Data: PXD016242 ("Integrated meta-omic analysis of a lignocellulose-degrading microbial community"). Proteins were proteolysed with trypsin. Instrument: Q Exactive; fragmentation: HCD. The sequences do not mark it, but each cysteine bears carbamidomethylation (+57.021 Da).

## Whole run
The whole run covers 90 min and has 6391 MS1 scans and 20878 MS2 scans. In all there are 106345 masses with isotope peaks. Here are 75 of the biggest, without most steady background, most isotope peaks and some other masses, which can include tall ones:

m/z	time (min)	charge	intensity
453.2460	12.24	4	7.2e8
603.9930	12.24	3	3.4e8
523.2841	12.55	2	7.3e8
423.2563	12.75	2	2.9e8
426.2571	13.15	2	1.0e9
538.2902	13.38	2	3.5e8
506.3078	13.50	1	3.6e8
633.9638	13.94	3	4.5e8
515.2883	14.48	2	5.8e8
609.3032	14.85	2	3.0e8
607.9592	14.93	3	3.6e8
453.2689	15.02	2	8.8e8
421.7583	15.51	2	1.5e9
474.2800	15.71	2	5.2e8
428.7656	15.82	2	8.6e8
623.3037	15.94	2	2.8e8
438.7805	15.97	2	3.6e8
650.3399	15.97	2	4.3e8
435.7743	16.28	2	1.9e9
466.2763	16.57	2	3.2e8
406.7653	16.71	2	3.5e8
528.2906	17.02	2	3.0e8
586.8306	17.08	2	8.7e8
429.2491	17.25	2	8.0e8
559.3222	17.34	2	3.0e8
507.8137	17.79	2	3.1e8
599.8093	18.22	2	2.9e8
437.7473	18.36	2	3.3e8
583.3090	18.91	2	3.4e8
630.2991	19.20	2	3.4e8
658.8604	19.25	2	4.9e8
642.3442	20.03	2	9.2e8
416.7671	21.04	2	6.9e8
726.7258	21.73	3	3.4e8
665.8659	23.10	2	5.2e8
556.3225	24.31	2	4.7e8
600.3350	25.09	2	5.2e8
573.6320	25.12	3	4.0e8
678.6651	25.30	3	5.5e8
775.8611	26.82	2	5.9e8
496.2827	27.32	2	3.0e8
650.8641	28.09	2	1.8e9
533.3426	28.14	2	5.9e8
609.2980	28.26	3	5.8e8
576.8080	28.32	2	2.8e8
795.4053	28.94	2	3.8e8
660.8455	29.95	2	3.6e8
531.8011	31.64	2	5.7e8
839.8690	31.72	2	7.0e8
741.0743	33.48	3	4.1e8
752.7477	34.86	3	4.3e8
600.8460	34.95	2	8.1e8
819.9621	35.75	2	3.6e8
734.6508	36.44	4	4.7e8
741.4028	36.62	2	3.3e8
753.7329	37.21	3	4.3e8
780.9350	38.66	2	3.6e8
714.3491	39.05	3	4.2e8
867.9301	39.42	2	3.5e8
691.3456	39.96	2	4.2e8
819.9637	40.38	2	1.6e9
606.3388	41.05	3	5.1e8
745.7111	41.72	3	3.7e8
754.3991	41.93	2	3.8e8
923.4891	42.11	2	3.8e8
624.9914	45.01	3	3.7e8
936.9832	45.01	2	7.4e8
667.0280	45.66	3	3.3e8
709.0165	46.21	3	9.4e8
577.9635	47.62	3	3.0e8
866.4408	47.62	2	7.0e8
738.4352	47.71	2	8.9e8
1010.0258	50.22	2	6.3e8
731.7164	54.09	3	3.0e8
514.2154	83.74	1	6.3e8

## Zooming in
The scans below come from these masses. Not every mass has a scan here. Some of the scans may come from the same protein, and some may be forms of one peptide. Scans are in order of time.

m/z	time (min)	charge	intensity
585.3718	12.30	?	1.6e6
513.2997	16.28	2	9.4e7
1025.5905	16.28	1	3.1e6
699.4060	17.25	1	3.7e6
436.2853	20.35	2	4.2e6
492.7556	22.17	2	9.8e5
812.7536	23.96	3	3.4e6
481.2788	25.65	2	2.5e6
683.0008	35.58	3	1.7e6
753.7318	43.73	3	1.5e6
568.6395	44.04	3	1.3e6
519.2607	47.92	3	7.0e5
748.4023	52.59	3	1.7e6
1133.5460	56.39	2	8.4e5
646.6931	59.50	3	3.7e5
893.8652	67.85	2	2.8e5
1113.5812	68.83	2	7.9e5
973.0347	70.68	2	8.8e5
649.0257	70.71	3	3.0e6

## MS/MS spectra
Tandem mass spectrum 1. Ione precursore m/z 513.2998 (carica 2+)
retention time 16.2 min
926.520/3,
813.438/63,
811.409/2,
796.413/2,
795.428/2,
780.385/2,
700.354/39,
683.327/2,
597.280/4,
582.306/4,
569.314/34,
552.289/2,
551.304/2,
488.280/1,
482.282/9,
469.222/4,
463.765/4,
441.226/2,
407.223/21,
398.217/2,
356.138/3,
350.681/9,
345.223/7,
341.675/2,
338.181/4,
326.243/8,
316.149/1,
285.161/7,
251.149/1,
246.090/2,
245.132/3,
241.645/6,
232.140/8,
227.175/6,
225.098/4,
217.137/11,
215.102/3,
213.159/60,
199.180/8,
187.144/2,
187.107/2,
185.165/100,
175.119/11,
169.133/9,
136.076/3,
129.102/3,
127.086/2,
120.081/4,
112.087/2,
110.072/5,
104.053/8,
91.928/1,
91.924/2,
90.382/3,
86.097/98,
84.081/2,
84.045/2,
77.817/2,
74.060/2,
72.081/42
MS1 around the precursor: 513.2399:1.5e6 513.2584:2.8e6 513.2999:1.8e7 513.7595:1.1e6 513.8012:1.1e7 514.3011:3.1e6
Fragment annotation: 175.119 y_1 +R, 232.140 y_2 +G, 345.223 y_3 +L, 482.282 y_4 +H, 241.645 y_4(2+), 569.314 y_5 +S, 285.161 y_5(2+), 700.354 y_6 +M, 350.681 y_6(2+), 813.438 y_7 +L, 407.223 y_7(2+), 926.520 y_8 +I, 463.765 y_8(2+), 213.159 b_2 +VI, 326.243 b_3 +L, 551.304 y_5-H2O, 552.289 y_5-NH3, 683.327 y_6-NH3, 341.675 y_6-H2O(2+), 795.428 y_7-H2O, 796.413 y_7-NH3, 398.217 y_7-H2O(2+), 185.165 a_2, 199.180 internal-IL-CO, 217.137 internal-LM-CO, 225.098 internal-SH, 227.175 internal-IL, 245.132 internal-LM, 251.149 internal-HL, 338.181 internal-SHL, 356.138 internal-MSH, 469.222 internal-LMSH, 72.081 imm. V, 86.097 imm. L/I, 104.053 imm. M, 110.072 imm. H, 112.087 imm. R-NH3
Ranking: {"VILMSHLGR": 0.99}
Source protein: Phosphoglycerate kinase (pgk, A0A1H3A1R9, Tepidimicrobium xylanilyticum)

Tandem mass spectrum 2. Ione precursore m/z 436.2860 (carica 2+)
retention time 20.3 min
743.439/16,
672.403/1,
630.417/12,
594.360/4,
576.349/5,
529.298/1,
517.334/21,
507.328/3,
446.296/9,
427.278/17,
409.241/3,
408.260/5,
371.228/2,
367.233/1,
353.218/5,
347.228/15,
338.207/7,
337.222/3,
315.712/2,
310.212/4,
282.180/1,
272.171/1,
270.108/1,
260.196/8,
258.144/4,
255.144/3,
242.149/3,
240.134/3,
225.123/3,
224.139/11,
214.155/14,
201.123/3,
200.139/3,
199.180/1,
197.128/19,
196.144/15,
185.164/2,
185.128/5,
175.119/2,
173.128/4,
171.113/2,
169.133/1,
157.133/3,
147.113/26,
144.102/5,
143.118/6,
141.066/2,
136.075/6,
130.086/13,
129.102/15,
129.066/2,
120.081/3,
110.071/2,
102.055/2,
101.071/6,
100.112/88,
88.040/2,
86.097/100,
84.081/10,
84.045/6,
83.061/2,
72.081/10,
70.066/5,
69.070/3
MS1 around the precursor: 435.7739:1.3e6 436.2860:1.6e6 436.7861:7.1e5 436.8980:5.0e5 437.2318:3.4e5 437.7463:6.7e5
Fragment annotation: 147.113 y_1 +K, 260.196 y_2 +I, 347.228 y_3 +S, 446.296 y_4 +V, 517.334 y_5 +A, 630.417 y_6 +I, 315.712 y_6(2+), 242.149 b_2 +QL, 129.102 y_1-H2O, 130.086 y_1-NH3, 224.139 b_2-H2O, 225.123 b_2-NH3, 337.222 b_3-H2O, 338.207 b_3-NH3, 408.260 b_4-H2O, 409.241 b_4-NH3, 507.328 b_5-H2O, 594.360 b_6-H2O, 101.071 a_1, 214.155 a_2, 427.278 precursor-H2O(2+), 143.118 internal-AV-CO, 157.133 internal-IA-CO, 171.113 internal-AV, 173.128 internal-SI-CO, 185.128 internal-IA, 201.123 internal-SI, 240.134 internal-AVS-H2O, 258.144 internal-AVS, 371.228 internal-IAVS, 72.081 imm. V, 84.045 imm. Q-NH3, 84.081 imm. K-NH3, 86.097 imm. L/I
Ranking: {"QLIAVSIK": 0.99}
Source protein: Uncharacterized protein (COPRO5265_1216, B5Y9S5, Coprothermobacter proteolyticus)

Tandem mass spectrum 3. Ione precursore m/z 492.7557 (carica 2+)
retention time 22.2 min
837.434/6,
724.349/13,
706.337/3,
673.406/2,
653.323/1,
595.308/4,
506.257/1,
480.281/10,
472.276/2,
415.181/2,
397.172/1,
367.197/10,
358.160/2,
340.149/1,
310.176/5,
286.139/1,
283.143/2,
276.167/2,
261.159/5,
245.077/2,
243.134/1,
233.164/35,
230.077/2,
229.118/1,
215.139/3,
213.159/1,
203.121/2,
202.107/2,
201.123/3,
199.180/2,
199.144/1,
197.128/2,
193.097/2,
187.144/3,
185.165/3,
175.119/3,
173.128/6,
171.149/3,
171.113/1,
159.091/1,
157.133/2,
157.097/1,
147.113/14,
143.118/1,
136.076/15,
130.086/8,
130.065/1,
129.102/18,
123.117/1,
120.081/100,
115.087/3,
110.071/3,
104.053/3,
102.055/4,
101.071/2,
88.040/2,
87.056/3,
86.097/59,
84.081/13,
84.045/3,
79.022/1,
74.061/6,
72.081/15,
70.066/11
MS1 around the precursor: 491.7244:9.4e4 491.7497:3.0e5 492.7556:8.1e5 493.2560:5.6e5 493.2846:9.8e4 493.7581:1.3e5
Fragment annotation: 147.113 y_1 +K, 310.176 y_2 +Y, 367.197 y_3 +G, 480.281 y_4 +I, 595.308 y_5 +D, 724.349 y_6 +E, 837.434 y_7 +L, 261.159 b_2 +FL, 129.102 y_1-H2O, 130.086 y_1-NH3, 706.337 y_6-H2O, 233.164 a_2, 143.118 internal-IG-CO, 171.113 internal-IG, 201.123 internal-DI-CO, 215.139 internal-LE-CO, 229.118 internal-DI, 243.134 internal-LE, 245.077 internal-ED, 286.139 internal-DIG, 340.149 internal-LED-H2O, 358.160 internal-LED, 415.181 internal-EDIG, 84.045 imm. E-H2O, 84.081 imm. K-NH3, 86.097 imm. L/I, 88.040 imm. D, 102.055 imm. E, 120.081 imm. F, 136.076 imm. Y
Ranking: {"FLEDIGYK": 0.99}
Source protein: Predicted ATP-dependent carboligase, ATP-grasp superfamily (SAMN05660923_01027, A0A1H2V729, Tepidimicrobium xylanilyticum)

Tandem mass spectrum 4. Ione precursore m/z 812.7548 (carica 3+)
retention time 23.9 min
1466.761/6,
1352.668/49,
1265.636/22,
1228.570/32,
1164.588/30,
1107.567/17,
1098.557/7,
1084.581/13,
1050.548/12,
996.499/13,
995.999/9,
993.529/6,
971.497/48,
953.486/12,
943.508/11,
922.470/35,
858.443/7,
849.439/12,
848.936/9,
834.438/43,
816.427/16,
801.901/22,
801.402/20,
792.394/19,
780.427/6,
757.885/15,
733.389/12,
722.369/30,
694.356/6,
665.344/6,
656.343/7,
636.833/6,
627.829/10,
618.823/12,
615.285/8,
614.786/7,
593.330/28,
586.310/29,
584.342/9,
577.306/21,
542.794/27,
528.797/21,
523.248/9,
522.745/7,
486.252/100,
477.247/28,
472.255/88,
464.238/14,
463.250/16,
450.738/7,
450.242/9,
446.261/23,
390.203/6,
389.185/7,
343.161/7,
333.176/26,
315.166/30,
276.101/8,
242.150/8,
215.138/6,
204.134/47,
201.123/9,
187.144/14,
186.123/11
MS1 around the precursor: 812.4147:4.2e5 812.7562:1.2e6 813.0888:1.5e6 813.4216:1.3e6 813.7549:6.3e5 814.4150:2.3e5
Fragment annotation: nothing assigned
Ranking: not identified

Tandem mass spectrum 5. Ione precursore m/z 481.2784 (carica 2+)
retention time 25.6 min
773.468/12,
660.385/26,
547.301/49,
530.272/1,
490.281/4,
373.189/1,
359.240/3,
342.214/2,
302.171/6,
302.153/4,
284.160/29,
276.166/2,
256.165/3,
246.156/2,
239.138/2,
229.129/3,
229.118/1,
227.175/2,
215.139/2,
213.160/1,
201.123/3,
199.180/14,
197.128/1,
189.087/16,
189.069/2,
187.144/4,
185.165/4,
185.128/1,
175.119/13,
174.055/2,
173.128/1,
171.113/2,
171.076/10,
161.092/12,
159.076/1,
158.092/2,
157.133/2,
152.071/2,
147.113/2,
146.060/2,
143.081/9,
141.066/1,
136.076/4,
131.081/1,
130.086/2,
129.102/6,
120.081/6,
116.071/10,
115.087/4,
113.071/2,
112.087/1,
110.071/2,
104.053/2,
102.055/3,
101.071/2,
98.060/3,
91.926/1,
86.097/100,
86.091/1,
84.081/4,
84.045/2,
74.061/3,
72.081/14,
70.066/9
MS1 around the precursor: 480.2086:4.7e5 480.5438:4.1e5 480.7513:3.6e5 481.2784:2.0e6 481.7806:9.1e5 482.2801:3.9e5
Fragment annotation: 175.119 y_1 +R, 246.156 y_2 +A, 359.240 y_3 +I, 490.281 y_4 +M, 547.301 y_5 +G, 660.385 y_6 +I, 773.468 y_7 +L, 189.087 b_2 +ST, 302.171 b_3 +L, 158.092 y_1-NH3, 229.129 y_2-NH3, 342.214 y_3-NH3, 530.272 y_5-NH3, 171.076 b_2-H2O, 284.160 b_3-H2O, 161.092 a_2, 157.133 internal-IA-CO, 171.113 internal-IG, 185.128 internal-IA, 187.144 internal-TL-CO, 189.069 internal-GM, 197.128 internal-TL-H2O, 199.180 internal-LI-CO, 215.139 internal-TL, 227.175 internal-LI, 302.153 internal-IGM, 373.189 internal-GMIA, 74.061 imm. T, 86.097 imm. L/I, 104.053 imm. M, 112.087 imm. R-NH3
Ranking: {"STLIGMIAR": 0.90, "STLLGMIAR": 0.05}
Source protein: Type 3 secretion system ATPase (Cthe_0468, A3DCM7, Acetivibrio thermocellus)

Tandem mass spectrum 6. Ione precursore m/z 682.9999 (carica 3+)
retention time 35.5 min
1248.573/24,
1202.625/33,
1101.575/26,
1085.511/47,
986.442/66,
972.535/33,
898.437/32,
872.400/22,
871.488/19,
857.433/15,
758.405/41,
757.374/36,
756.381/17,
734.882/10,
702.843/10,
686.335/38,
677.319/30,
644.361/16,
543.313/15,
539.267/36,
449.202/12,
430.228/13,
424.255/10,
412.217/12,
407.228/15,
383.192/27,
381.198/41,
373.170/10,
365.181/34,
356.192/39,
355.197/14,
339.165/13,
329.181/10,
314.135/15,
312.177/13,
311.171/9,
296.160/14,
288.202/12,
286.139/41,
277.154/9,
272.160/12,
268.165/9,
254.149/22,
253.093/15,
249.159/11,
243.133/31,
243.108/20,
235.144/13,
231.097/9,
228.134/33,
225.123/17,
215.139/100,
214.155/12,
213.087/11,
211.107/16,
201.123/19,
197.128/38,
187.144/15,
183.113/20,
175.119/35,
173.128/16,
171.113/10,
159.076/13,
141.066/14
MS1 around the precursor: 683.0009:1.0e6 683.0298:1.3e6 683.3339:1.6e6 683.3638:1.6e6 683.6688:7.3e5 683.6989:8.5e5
Fragment annotation: 175.119 y_1 +R, 312.177 y_2 +H, 381.198 y_3 +S(-18.01), 539.267 y_5 +GT, 757.374 y_7 +AF, 872.400 y_8 +D, 986.442 y_9 +N, 1085.511 y_10 +V, 1248.573 y_11 +Y, 243.133 b_2 +EL, 686.335 b_7, 225.123 b_2-H2O, 296.160 b_3-H2O, 383.192 b_4-H2O, 215.139 a_2, 677.319 precursor-NH3(3+), 141.066 internal-AS-H2O, 159.076 internal-AS, 171.113 internal-LG, 173.128 internal-SL-CO, 183.113 internal-SL-H2O, 201.123 internal-SL, 249.159 internal-IY-CO, 254.149 internal-LAS-H2O, 272.160 internal-LAS, 277.154 internal-IY, 286.139 internal-LGD, 329.181 internal-ASLG, 373.170 internal-SLGD, 449.202 internal-GDIY
Ranking: {"ELASLGDIYVNDAFGTS(-18.01)HR": 0.85}
Source protein: Phosphoglycerate kinase (pgk, A0A1H3A1R9, Tepidimicrobium xylanilyticum)

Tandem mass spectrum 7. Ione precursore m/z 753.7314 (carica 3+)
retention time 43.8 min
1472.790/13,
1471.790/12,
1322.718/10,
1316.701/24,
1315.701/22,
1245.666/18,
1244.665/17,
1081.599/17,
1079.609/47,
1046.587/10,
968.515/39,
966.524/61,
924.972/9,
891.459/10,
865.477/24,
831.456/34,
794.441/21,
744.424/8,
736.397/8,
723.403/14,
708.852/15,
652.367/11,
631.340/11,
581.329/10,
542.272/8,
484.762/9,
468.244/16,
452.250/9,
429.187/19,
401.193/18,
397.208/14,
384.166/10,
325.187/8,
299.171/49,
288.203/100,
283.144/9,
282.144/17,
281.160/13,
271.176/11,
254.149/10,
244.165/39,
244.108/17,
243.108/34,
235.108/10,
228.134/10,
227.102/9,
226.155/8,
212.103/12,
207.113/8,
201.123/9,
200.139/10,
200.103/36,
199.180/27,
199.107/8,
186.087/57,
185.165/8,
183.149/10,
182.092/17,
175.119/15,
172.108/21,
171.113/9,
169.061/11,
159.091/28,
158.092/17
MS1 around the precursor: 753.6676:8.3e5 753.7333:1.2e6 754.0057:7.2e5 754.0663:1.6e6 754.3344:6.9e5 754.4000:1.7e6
Fragment annotation: 175.119 y_1 +R, 288.203 y_2 +L, 631.340 y_5 +VED, 744.424 y_6 +L, 831.456 y_7 +S, 968.515 y_8 +H, 484.762 y_8(2+), 1081.599 y_9 +I, 1244.665 y_10 +Y, 1315.701 y_11 +A, 1471.790 y_13 +GV, 736.397 y_13(2+), 200.103 b_2 +QA, 299.171 b_3 +V, 158.092 y_1-NH3, 182.092 b_2-H2O, 281.160 b_3-H2O, 282.144 b_3-NH3, 452.250 b_5-NH3, 172.108 a_2, 271.176 a_3, 228.134 internal-AGV, 1245.666 y_10 13C, 1316.701 y_11 13C, 1472.790 y_13 13C
Ranking: {"QAVLGM(+15.99)TAGVAYIHSLVEDLR": 0.99}
Source protein: Uncharacterized protein (COPRO5265_1216, B5Y9S5, Coprothermobacter proteolyticus)
Probable co-eluting peptide: NAGWLTAAAALASYK [z=2] - 186.087 b_2, 243.108 b_3, 397.208 y_3, 429.187 b_4, 468.244 y_4, 542.272 b_5, 581.329 y_5, 652.367 y_6, 723.403 y_7, 794.441 y_8, 865.477 y_9, 966.524 y_10, 1079.609 y_11

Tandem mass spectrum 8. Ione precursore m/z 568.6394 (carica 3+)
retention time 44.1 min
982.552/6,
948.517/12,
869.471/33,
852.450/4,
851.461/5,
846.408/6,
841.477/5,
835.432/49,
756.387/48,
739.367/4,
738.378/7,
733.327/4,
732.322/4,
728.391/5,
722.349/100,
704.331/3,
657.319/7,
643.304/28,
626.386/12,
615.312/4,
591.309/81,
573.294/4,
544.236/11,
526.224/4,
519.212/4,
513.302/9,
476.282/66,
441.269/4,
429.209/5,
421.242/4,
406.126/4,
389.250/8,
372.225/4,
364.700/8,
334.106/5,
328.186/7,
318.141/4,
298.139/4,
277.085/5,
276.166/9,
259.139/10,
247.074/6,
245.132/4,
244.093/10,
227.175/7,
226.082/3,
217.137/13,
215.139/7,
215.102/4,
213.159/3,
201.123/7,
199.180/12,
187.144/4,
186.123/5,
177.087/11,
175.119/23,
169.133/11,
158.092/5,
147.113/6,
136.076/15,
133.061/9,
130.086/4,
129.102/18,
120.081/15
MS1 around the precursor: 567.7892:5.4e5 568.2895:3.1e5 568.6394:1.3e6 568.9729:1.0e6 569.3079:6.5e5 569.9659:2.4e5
Fragment annotation: 175.119 y_1 +R, 276.166 y_2 +T, 389.250 y_3 +L, 476.282 y_4 +S, 591.309 y_5 +D, 722.349 y_6 +M, 835.432 y_7 +L, 948.517 y_8 +L, 244.093 b_2 +DQ, 429.209 b_4 +GK, 544.236 b_5 +D, 643.304 b_6 +V, 756.387 b_7 +L, 869.471 b_8 +L, 982.552 b_9 +L, 158.092 y_1-NH3, 259.139 y_2-NH3, 372.225 y_3-NH3, 186.123 y_3-H2O(2+), 573.294 y_5-H2O, 226.082 b_2-H2O, 526.224 b_5-H2O, 738.378 b_7-H2O, 739.367 b_7-NH3, 851.461 b_8-H2O, 852.450 b_8-NH3, 615.312 a_6, 728.391 a_7, 841.477 a_8, 187.144 internal-LT-CO, 199.180 internal-LL-CO, 201.123 internal-SL, 213.159 internal-VL, 215.102 internal-DV, 215.139 internal-LT, 217.137 internal-LM-CO, 227.175 internal-LL, 245.132 internal-LM, 247.074 internal-MD, 328.186 internal-DVL, 334.106 internal-MDS, 441.269 internal-DVLL
Ranking: {"DQGKDVLLLMDSLTR": 0.99}
Source protein: Type 3 secretion system ATPase (Cthe_0468, A3DCM7, Acetivibrio thermocellus)

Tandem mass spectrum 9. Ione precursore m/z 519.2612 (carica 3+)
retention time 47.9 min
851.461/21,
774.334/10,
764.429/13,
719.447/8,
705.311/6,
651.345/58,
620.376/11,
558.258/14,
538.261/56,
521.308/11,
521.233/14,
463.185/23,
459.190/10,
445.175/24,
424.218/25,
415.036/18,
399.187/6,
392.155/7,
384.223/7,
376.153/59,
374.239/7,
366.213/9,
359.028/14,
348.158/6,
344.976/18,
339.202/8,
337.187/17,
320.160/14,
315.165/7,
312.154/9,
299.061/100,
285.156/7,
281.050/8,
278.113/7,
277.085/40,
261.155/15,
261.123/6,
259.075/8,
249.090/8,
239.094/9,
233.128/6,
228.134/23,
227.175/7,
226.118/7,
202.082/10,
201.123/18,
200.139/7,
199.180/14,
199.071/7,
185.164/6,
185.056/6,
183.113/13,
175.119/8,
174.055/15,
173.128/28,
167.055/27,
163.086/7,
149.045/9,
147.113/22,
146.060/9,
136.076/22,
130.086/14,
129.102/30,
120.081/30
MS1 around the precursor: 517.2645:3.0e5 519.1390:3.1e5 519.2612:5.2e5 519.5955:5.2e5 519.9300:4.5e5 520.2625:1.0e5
Fragment annotation: 147.113 y_1 +K, 337.187 y_2 +W(+3.99), 424.218 y_3 +S, 538.261 y_4 +N, 651.345 y_5 +L, 764.429 y_6 +L, 851.461 y_7 +S, 277.085 b_2 +M(+15.99)E, 376.153 b_3 +V, 463.185 b_4 +S, 705.311 b_6 +IE, 129.102 y_1-H2O, 130.086 y_1-NH3, 320.160 y_2-NH3, 521.233 y_4-NH3, 261.123 y_4-NH3(2+), 259.075 b_2-H2O, 312.154 b_3-CH4SO, 399.187 b_4-CH4SO, 445.175 b_4-H2O, 558.258 b_5-H2O, 774.334 b_7-H2O, 249.090 a_2, 348.158 a_3, 173.128 internal-SI-CO, 183.113 internal-SI-H2O, 199.180 internal-LL-CO, 200.139 internal-LN-CO, 201.123 internal-SI, 202.082 internal-NS, 227.175 internal-LL, 228.134 internal-LN, 278.113 internal-SW(+3.99), 315.165 internal-LNS, 392.155 internal-NSW(+3.99)
Ranking: {"M(+15.99)EVSIESLLNSW(+3.99)K": 0.90}
Source protein: Uncharacterized protein (COPRO5265_1216, B5Y9S5, Coprothermobacter proteolyticus)

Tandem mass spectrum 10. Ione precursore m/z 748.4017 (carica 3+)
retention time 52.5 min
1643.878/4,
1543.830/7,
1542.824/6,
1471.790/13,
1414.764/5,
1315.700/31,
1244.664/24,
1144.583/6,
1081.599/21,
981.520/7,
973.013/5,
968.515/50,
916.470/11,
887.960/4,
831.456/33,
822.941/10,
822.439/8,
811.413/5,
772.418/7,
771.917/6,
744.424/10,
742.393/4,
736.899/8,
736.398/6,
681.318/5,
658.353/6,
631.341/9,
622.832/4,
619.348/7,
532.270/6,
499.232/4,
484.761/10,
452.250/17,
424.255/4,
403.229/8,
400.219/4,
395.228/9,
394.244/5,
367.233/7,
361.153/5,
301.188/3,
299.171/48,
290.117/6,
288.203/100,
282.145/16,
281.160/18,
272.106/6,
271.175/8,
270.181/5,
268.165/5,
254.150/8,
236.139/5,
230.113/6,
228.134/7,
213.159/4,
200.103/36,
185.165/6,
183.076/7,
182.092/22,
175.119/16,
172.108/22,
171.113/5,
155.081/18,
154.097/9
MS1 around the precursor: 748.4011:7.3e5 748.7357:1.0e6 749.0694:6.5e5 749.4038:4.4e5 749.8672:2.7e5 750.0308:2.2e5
Against scan 7, this peptide measures about 15.99 Da lighter. The peaks in common include scan 7's y_7, y_8, y_8(2+), y_9, y_10, y_11, y_13 and y_13(2+).
Fragment annotation: 175.119 y_1 +R, 288.203 y_2 +L, 403.229 y_3 +D, 532.270 y_4 +E, 631.341 y_5 +V, 744.424 y_6 +L, 831.456 y_7 +S, 968.515 y_8 +H, 484.761 y_8(2+), 1081.599 y_9 +I, 1244.664 y_10 +Y, 622.832 y_10(2+), 1315.700 y_11 +A, 658.353 y_11(2+), 1414.764 y_12 +V, 1471.790 y_13 +G, 736.398 y_13(2+), 1542.824 y_14 +A, 771.917 y_14(2+), 1643.878 y_15 +T, 822.439 y_15(2+), 887.960 y_16(2+) +M, 916.470 y_17(2+) +G, 973.013 y_18(2+) +L, 200.103 b_2 +QA, 299.171 b_3 +V, 182.092 b_2-H2O, 183.076 b_2-NH3, 281.160 b_3-H2O, 282.145 b_3-NH3, 394.244 b_4-H2O, 395.228 b_4-NH3, 452.250 b_5-NH3, 811.413 b_9-H2O, 981.520 b_11-H2O, 1144.583 b_12-H2O, 172.108 a_2, 271.175 a_3, 742.393 precursor-H2O(3+), 171.113 internal-AV, 185.165 internal-VL-CO, 213.159 internal-VL, 228.134 internal-AGV, 230.113 internal-TAG, 270.181 internal-VLG, 272.106 internal-GMT-H2O, 290.117 internal-GMT, 361.153 internal-GMTA, 736.899 y_13(2+) 13C, 772.418 y_14(2+) 13C, 822.941 y_15(2+) 13C, 1543.830 y_14 13C
Ranking: {"QAVLGMTAGVAYIHSLVEDLR": 0.99}
Source protein: Uncharacterized protein (COPRO5265_1216, B5Y9S5, Coprothermobacter proteolyticus)

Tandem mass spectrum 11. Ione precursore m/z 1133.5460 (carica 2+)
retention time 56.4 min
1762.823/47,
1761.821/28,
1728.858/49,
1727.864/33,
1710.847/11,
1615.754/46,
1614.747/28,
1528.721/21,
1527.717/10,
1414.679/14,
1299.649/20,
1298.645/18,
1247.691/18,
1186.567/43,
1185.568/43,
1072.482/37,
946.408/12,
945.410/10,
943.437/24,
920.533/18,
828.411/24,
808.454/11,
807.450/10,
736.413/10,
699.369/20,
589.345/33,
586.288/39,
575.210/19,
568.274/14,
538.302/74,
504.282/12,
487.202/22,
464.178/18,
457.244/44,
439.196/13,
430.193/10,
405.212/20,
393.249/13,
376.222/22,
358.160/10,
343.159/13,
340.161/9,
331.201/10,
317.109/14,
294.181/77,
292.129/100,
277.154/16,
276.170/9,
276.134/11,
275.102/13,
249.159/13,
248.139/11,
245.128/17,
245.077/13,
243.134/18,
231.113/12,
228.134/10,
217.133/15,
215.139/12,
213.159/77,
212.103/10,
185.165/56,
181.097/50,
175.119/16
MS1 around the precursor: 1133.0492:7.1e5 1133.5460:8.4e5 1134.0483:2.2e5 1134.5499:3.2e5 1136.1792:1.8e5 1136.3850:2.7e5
Fragment annotation: nothing assigned
Ranking: unassigned

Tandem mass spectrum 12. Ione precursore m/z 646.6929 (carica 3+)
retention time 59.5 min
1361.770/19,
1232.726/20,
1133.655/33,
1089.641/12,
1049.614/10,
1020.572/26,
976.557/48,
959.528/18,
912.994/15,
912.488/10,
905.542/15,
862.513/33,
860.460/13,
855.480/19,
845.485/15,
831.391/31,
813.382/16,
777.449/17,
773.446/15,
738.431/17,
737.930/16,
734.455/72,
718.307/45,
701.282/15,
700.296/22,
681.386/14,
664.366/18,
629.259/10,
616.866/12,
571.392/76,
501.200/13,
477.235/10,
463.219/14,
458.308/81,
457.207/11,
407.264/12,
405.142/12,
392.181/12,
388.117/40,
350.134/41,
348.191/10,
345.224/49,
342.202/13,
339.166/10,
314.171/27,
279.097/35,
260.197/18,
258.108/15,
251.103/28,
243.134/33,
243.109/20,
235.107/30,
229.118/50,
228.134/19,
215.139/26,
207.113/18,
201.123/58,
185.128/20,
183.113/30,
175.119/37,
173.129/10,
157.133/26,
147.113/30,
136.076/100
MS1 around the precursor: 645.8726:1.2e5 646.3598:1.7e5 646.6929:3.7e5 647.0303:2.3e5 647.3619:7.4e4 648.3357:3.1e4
Fragment annotation: 147.113 y_1 +K, 260.197 y_2 +I, 407.264 y_3 +F, 664.366 y_5 +QE, 777.449 y_6 +I, 905.542 y_7 +K, 1020.572 y_8 +D, 1133.655 y_9 +I, 1232.726 y_10 +V, 616.866 y_10(2+), 1361.770 y_11 +E, 681.386 y_11(2+), 737.930 y_12(2+) +I, 773.446 y_13(2+) +A, 912.488 y_15(2+) +DY, 229.118 b_2 +ID, 392.181 b_3 +Y, 463.219 b_4 +A, 201.123 a_2, 314.171 internal-AIE, 342.202 internal-IEV, 348.191 internal-YAI, 350.134 internal-DYA, 477.235 internal-YAIE, 136.076 imm. Y, 738.431 y_12(2+) 13C, 912.994 y_15(2+) 13C
Ranking: {"IDYAIEVIDKIQEFIK with an M+1 precursor": 0.99}
Source protein: Type 3 secretion system ATPase (Cthe_0468, A3DCM7, Acetivibrio thermocellus)

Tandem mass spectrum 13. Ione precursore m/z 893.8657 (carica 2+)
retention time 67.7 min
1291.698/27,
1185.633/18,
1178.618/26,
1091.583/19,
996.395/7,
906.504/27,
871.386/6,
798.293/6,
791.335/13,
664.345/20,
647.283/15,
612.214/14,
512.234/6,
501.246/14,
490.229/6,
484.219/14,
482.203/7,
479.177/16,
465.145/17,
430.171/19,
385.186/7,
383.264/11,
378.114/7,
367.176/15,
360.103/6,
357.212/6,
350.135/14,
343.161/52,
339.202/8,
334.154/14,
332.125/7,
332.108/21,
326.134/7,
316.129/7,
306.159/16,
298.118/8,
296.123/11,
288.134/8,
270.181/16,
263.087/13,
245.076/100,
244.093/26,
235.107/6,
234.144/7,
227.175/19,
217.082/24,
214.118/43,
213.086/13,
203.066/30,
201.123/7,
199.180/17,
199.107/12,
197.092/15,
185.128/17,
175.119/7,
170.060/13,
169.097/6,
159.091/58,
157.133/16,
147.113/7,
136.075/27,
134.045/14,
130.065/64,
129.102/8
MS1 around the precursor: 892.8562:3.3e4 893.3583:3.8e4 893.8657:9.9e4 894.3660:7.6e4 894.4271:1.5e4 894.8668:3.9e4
Fragment annotation: 134.045 y_1 +D, 263.087 y_2 +E, 378.114 y_3 +D, 465.145 y_4 +S, 612.214 y_5 +F, 798.293 y_6 +W, 996.395 y_8 +PT, 214.118 b_2 +VN, 343.161 b_3 +E, 791.335 b_6 +WFD, 245.076 y_2-H2O, 360.103 y_3-H2O, 197.092 b_2-NH3, 326.134 b_3-NH3, 332.108 internal-SDE, 332.125 internal-FSD-H2O, 350.135 internal-FSD, 367.176 internal-PTW-H2O, 385.186 internal-PTW, 430.171 internal-NEW, 479.177 internal-FSDE, 159.091 imm. W
Ranking: {"VNEWFDPTWFSDED": 0.98}
Source protein: Uncharacterized protein (COPRO5265_1216, B5Y9S5, Coprothermobacter proteolyticus)

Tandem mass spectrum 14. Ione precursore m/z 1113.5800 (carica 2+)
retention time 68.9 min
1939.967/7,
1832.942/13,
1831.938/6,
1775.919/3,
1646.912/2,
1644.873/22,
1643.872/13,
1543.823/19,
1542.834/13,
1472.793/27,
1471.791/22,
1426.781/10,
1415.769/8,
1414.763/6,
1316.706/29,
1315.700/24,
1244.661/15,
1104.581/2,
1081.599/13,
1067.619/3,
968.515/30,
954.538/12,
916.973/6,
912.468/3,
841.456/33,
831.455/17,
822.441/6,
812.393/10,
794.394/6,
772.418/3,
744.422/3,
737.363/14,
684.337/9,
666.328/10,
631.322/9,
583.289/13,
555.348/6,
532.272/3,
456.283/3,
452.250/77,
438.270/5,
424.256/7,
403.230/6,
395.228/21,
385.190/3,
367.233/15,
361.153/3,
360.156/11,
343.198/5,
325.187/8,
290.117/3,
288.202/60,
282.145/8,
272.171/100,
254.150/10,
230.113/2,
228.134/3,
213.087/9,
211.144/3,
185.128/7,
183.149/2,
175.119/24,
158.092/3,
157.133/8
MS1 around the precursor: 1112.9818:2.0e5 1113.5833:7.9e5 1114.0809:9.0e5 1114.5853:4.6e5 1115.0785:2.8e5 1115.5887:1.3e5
Relative to scan 10, this peptide measures about 17.04 Da lighter. Shared peaks include scan 10's y_9, y_10, y_11, y_12, y_13, y_14, y_15 and y_15(2+).
Fragment annotation: 175.119 y_1 +R, 288.202 y_2 +L, 403.230 y_3 +D, 532.272 y_4 +E, 744.422 y_6 +LV, 831.455 y_7 +S, 968.515 y_8 +H, 1081.599 y_9 +I, 1244.661 y_10 +Y, 1315.700 y_11 +A, 1414.763 y_12 +V, 1471.791 y_13 +G, 1542.834 y_14 +A, 1643.872 y_15 +T, 822.441 y_15(2+), 1831.938 y_17 +GM, 282.145 b_3 +(-17.03)-QAV, 395.228 b_4 +L, 452.250 b_5 +G, 583.289 b_6 +M, 684.337 b_7 +T, 812.393 b_9 +AG, 912.468 b_18(2+), 158.092 y_1-NH3, 666.328 b_7-H2O, 737.363 b_8-H2O, 254.150 a_3, 367.233 a_4, 424.256 a_5, 1104.581 precursor-H2O(2+), 228.134 internal-AGV, 230.113 internal-TAG, 290.117 internal-GMT, 361.153 internal-GMTA, 1316.706 y_11 13C, 1415.769 y_12 13C, 1472.793 y_13 13C, 1644.873 y_15 13C, 1832.942 y_17 13C
Ranking: {"(-17.03)-QAVLGMTAGVAYIHSLVEDLR": 0.99}
Source protein: Uncharacterized protein (COPRO5265_1216, B5Y9S5, Coprothermobacter proteolyticus)

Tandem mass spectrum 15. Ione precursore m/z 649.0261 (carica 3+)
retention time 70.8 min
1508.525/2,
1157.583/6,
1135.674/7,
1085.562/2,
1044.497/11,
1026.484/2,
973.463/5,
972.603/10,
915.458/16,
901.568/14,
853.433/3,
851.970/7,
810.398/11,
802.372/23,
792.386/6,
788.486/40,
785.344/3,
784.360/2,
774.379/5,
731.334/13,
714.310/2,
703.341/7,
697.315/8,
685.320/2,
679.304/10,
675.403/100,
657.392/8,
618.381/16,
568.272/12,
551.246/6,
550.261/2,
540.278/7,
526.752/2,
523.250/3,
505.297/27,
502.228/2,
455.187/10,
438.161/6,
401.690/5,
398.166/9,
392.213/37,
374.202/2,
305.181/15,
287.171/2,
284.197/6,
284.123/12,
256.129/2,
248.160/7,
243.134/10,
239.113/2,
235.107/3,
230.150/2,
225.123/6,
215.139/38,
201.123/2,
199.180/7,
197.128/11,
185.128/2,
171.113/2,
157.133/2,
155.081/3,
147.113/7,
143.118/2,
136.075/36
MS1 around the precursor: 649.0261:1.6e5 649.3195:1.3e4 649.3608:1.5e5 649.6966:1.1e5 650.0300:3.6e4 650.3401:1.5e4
Fragment annotation: 147.113 y_1 +K, 248.160 y_2 +T, 305.181 y_3 +G, 392.213 y_4 +S, 505.297 y_5 +L, 618.381 y_6 +I, 675.403 y_7 +G, 788.486 y_8 +L, 901.568 y_9 +L, 972.603 y_10 +A, 1135.674 y_11 +Y, 851.970 y_17(2+), 243.134 b_2 +EL, 697.315 b_7, 810.398 b_8 +L, 973.463 b_9 +Y, 1044.497 b_10 +A, 1157.583 b_11 +L, 230.150 y_2-H2O, 287.171 y_3-H2O, 374.202 y_4-H2O, 657.392 y_7-H2O, 225.123 b_2-H2O, 679.304 b_7-H2O, 792.386 b_8-H2O, 1026.484 b_10-H2O, 215.139 a_2, 143.118 internal-GL-CO, 155.081 internal-PG, 157.133 internal-AL-CO, 171.113 internal-GL, 185.128 internal-AL, 201.123 internal-LS, 235.107 internal-YA, 284.123 internal-PGE, 284.197 internal-LLG, 398.166 internal-PGEN, 455.187 internal-PGENG, 568.272 internal-PGENGL, 136.075 imm. Y
Ranking: {"ELPGENGLYALLGILSGTK": 0.99}
Source protein: Uncharacterized protein (COPRO5265_1216, B5Y9S5, Coprothermobacter proteolyticus)

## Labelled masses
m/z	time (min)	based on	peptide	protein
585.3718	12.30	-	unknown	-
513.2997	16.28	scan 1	VILMSHLGR	pgk
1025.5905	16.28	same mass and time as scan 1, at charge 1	VILMSHLGR	pgk
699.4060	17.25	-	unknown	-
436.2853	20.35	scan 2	QLIAVSIK	Uncharacterized protein (B5Y9S5)
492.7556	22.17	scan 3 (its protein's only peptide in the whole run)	FLEDIGYK	Predicted ATP-dependent carboligase, ATP-grasp superfamily (A0A1H2V729) (rests on one peptide)
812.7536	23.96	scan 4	unknown	-
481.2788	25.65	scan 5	STLIGMIAR	Type 3 secretion system ATPase (A3DCM7)
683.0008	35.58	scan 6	ELASLGDIYVNDAFGTS(-18.01)HR	pgk
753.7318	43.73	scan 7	QAVLGM(+15.99)TAGVAYIHSLVEDLR	Uncharacterized protein (B5Y9S5)
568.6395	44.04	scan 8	DQGKDVLLLMDSLTR	Type 3 secretion system ATPase (A3DCM7)
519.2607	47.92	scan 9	M(+15.99)EVSIESLLNSW(+3.99)K	Uncharacterized protein (B5Y9S5)
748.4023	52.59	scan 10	QAVLGMTAGVAYIHSLVEDLR	Uncharacterized protein (B5Y9S5)
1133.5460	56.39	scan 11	unknown	-
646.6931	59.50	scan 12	IDYAIEVIDKIQEFIK with an M+1 precursor	Type 3 secretion system ATPase (A3DCM7)
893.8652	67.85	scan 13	VNEWFDPTWFSDED	Uncharacterized protein (B5Y9S5)
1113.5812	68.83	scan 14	(-17.03)-QAVLGMTAGVAYIHSLVEDLR	Uncharacterized protein (B5Y9S5)
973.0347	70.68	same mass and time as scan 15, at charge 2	ELPGENGLYALLGILSGTK	Uncharacterized protein (B5Y9S5)
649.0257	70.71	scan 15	ELPGENGLYALLGILSGTK	Uncharacterized protein (B5Y9S5)

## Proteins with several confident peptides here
- Scans 1 and 6: 2 peptides of Phosphoglycerate kinase (pgk, A0A1H3A1R9, Tepidimicrobium xylanilyticum). These scans cover residues 56-64 and 137-155 of its 397 residues.
- Scans 2, 7, 9, 10, 13, 14 and 15: 5 peptides of Uncharacterized protein (COPRO5265_1216, B5Y9S5, Coprothermobacter proteolyticus). These scans cover residues 1-13, 83-103, 307-325, 354-361 and 425-438 of its 438 residues.
- Scans 5, 8 and 12: 3 peptides of Type 3 secretion system ATPase (Cthe_0468, A3DCM7, Acetivibrio thermocellus). These scans cover residues 174-182, 247-261 and 401-416 of its 437 residues.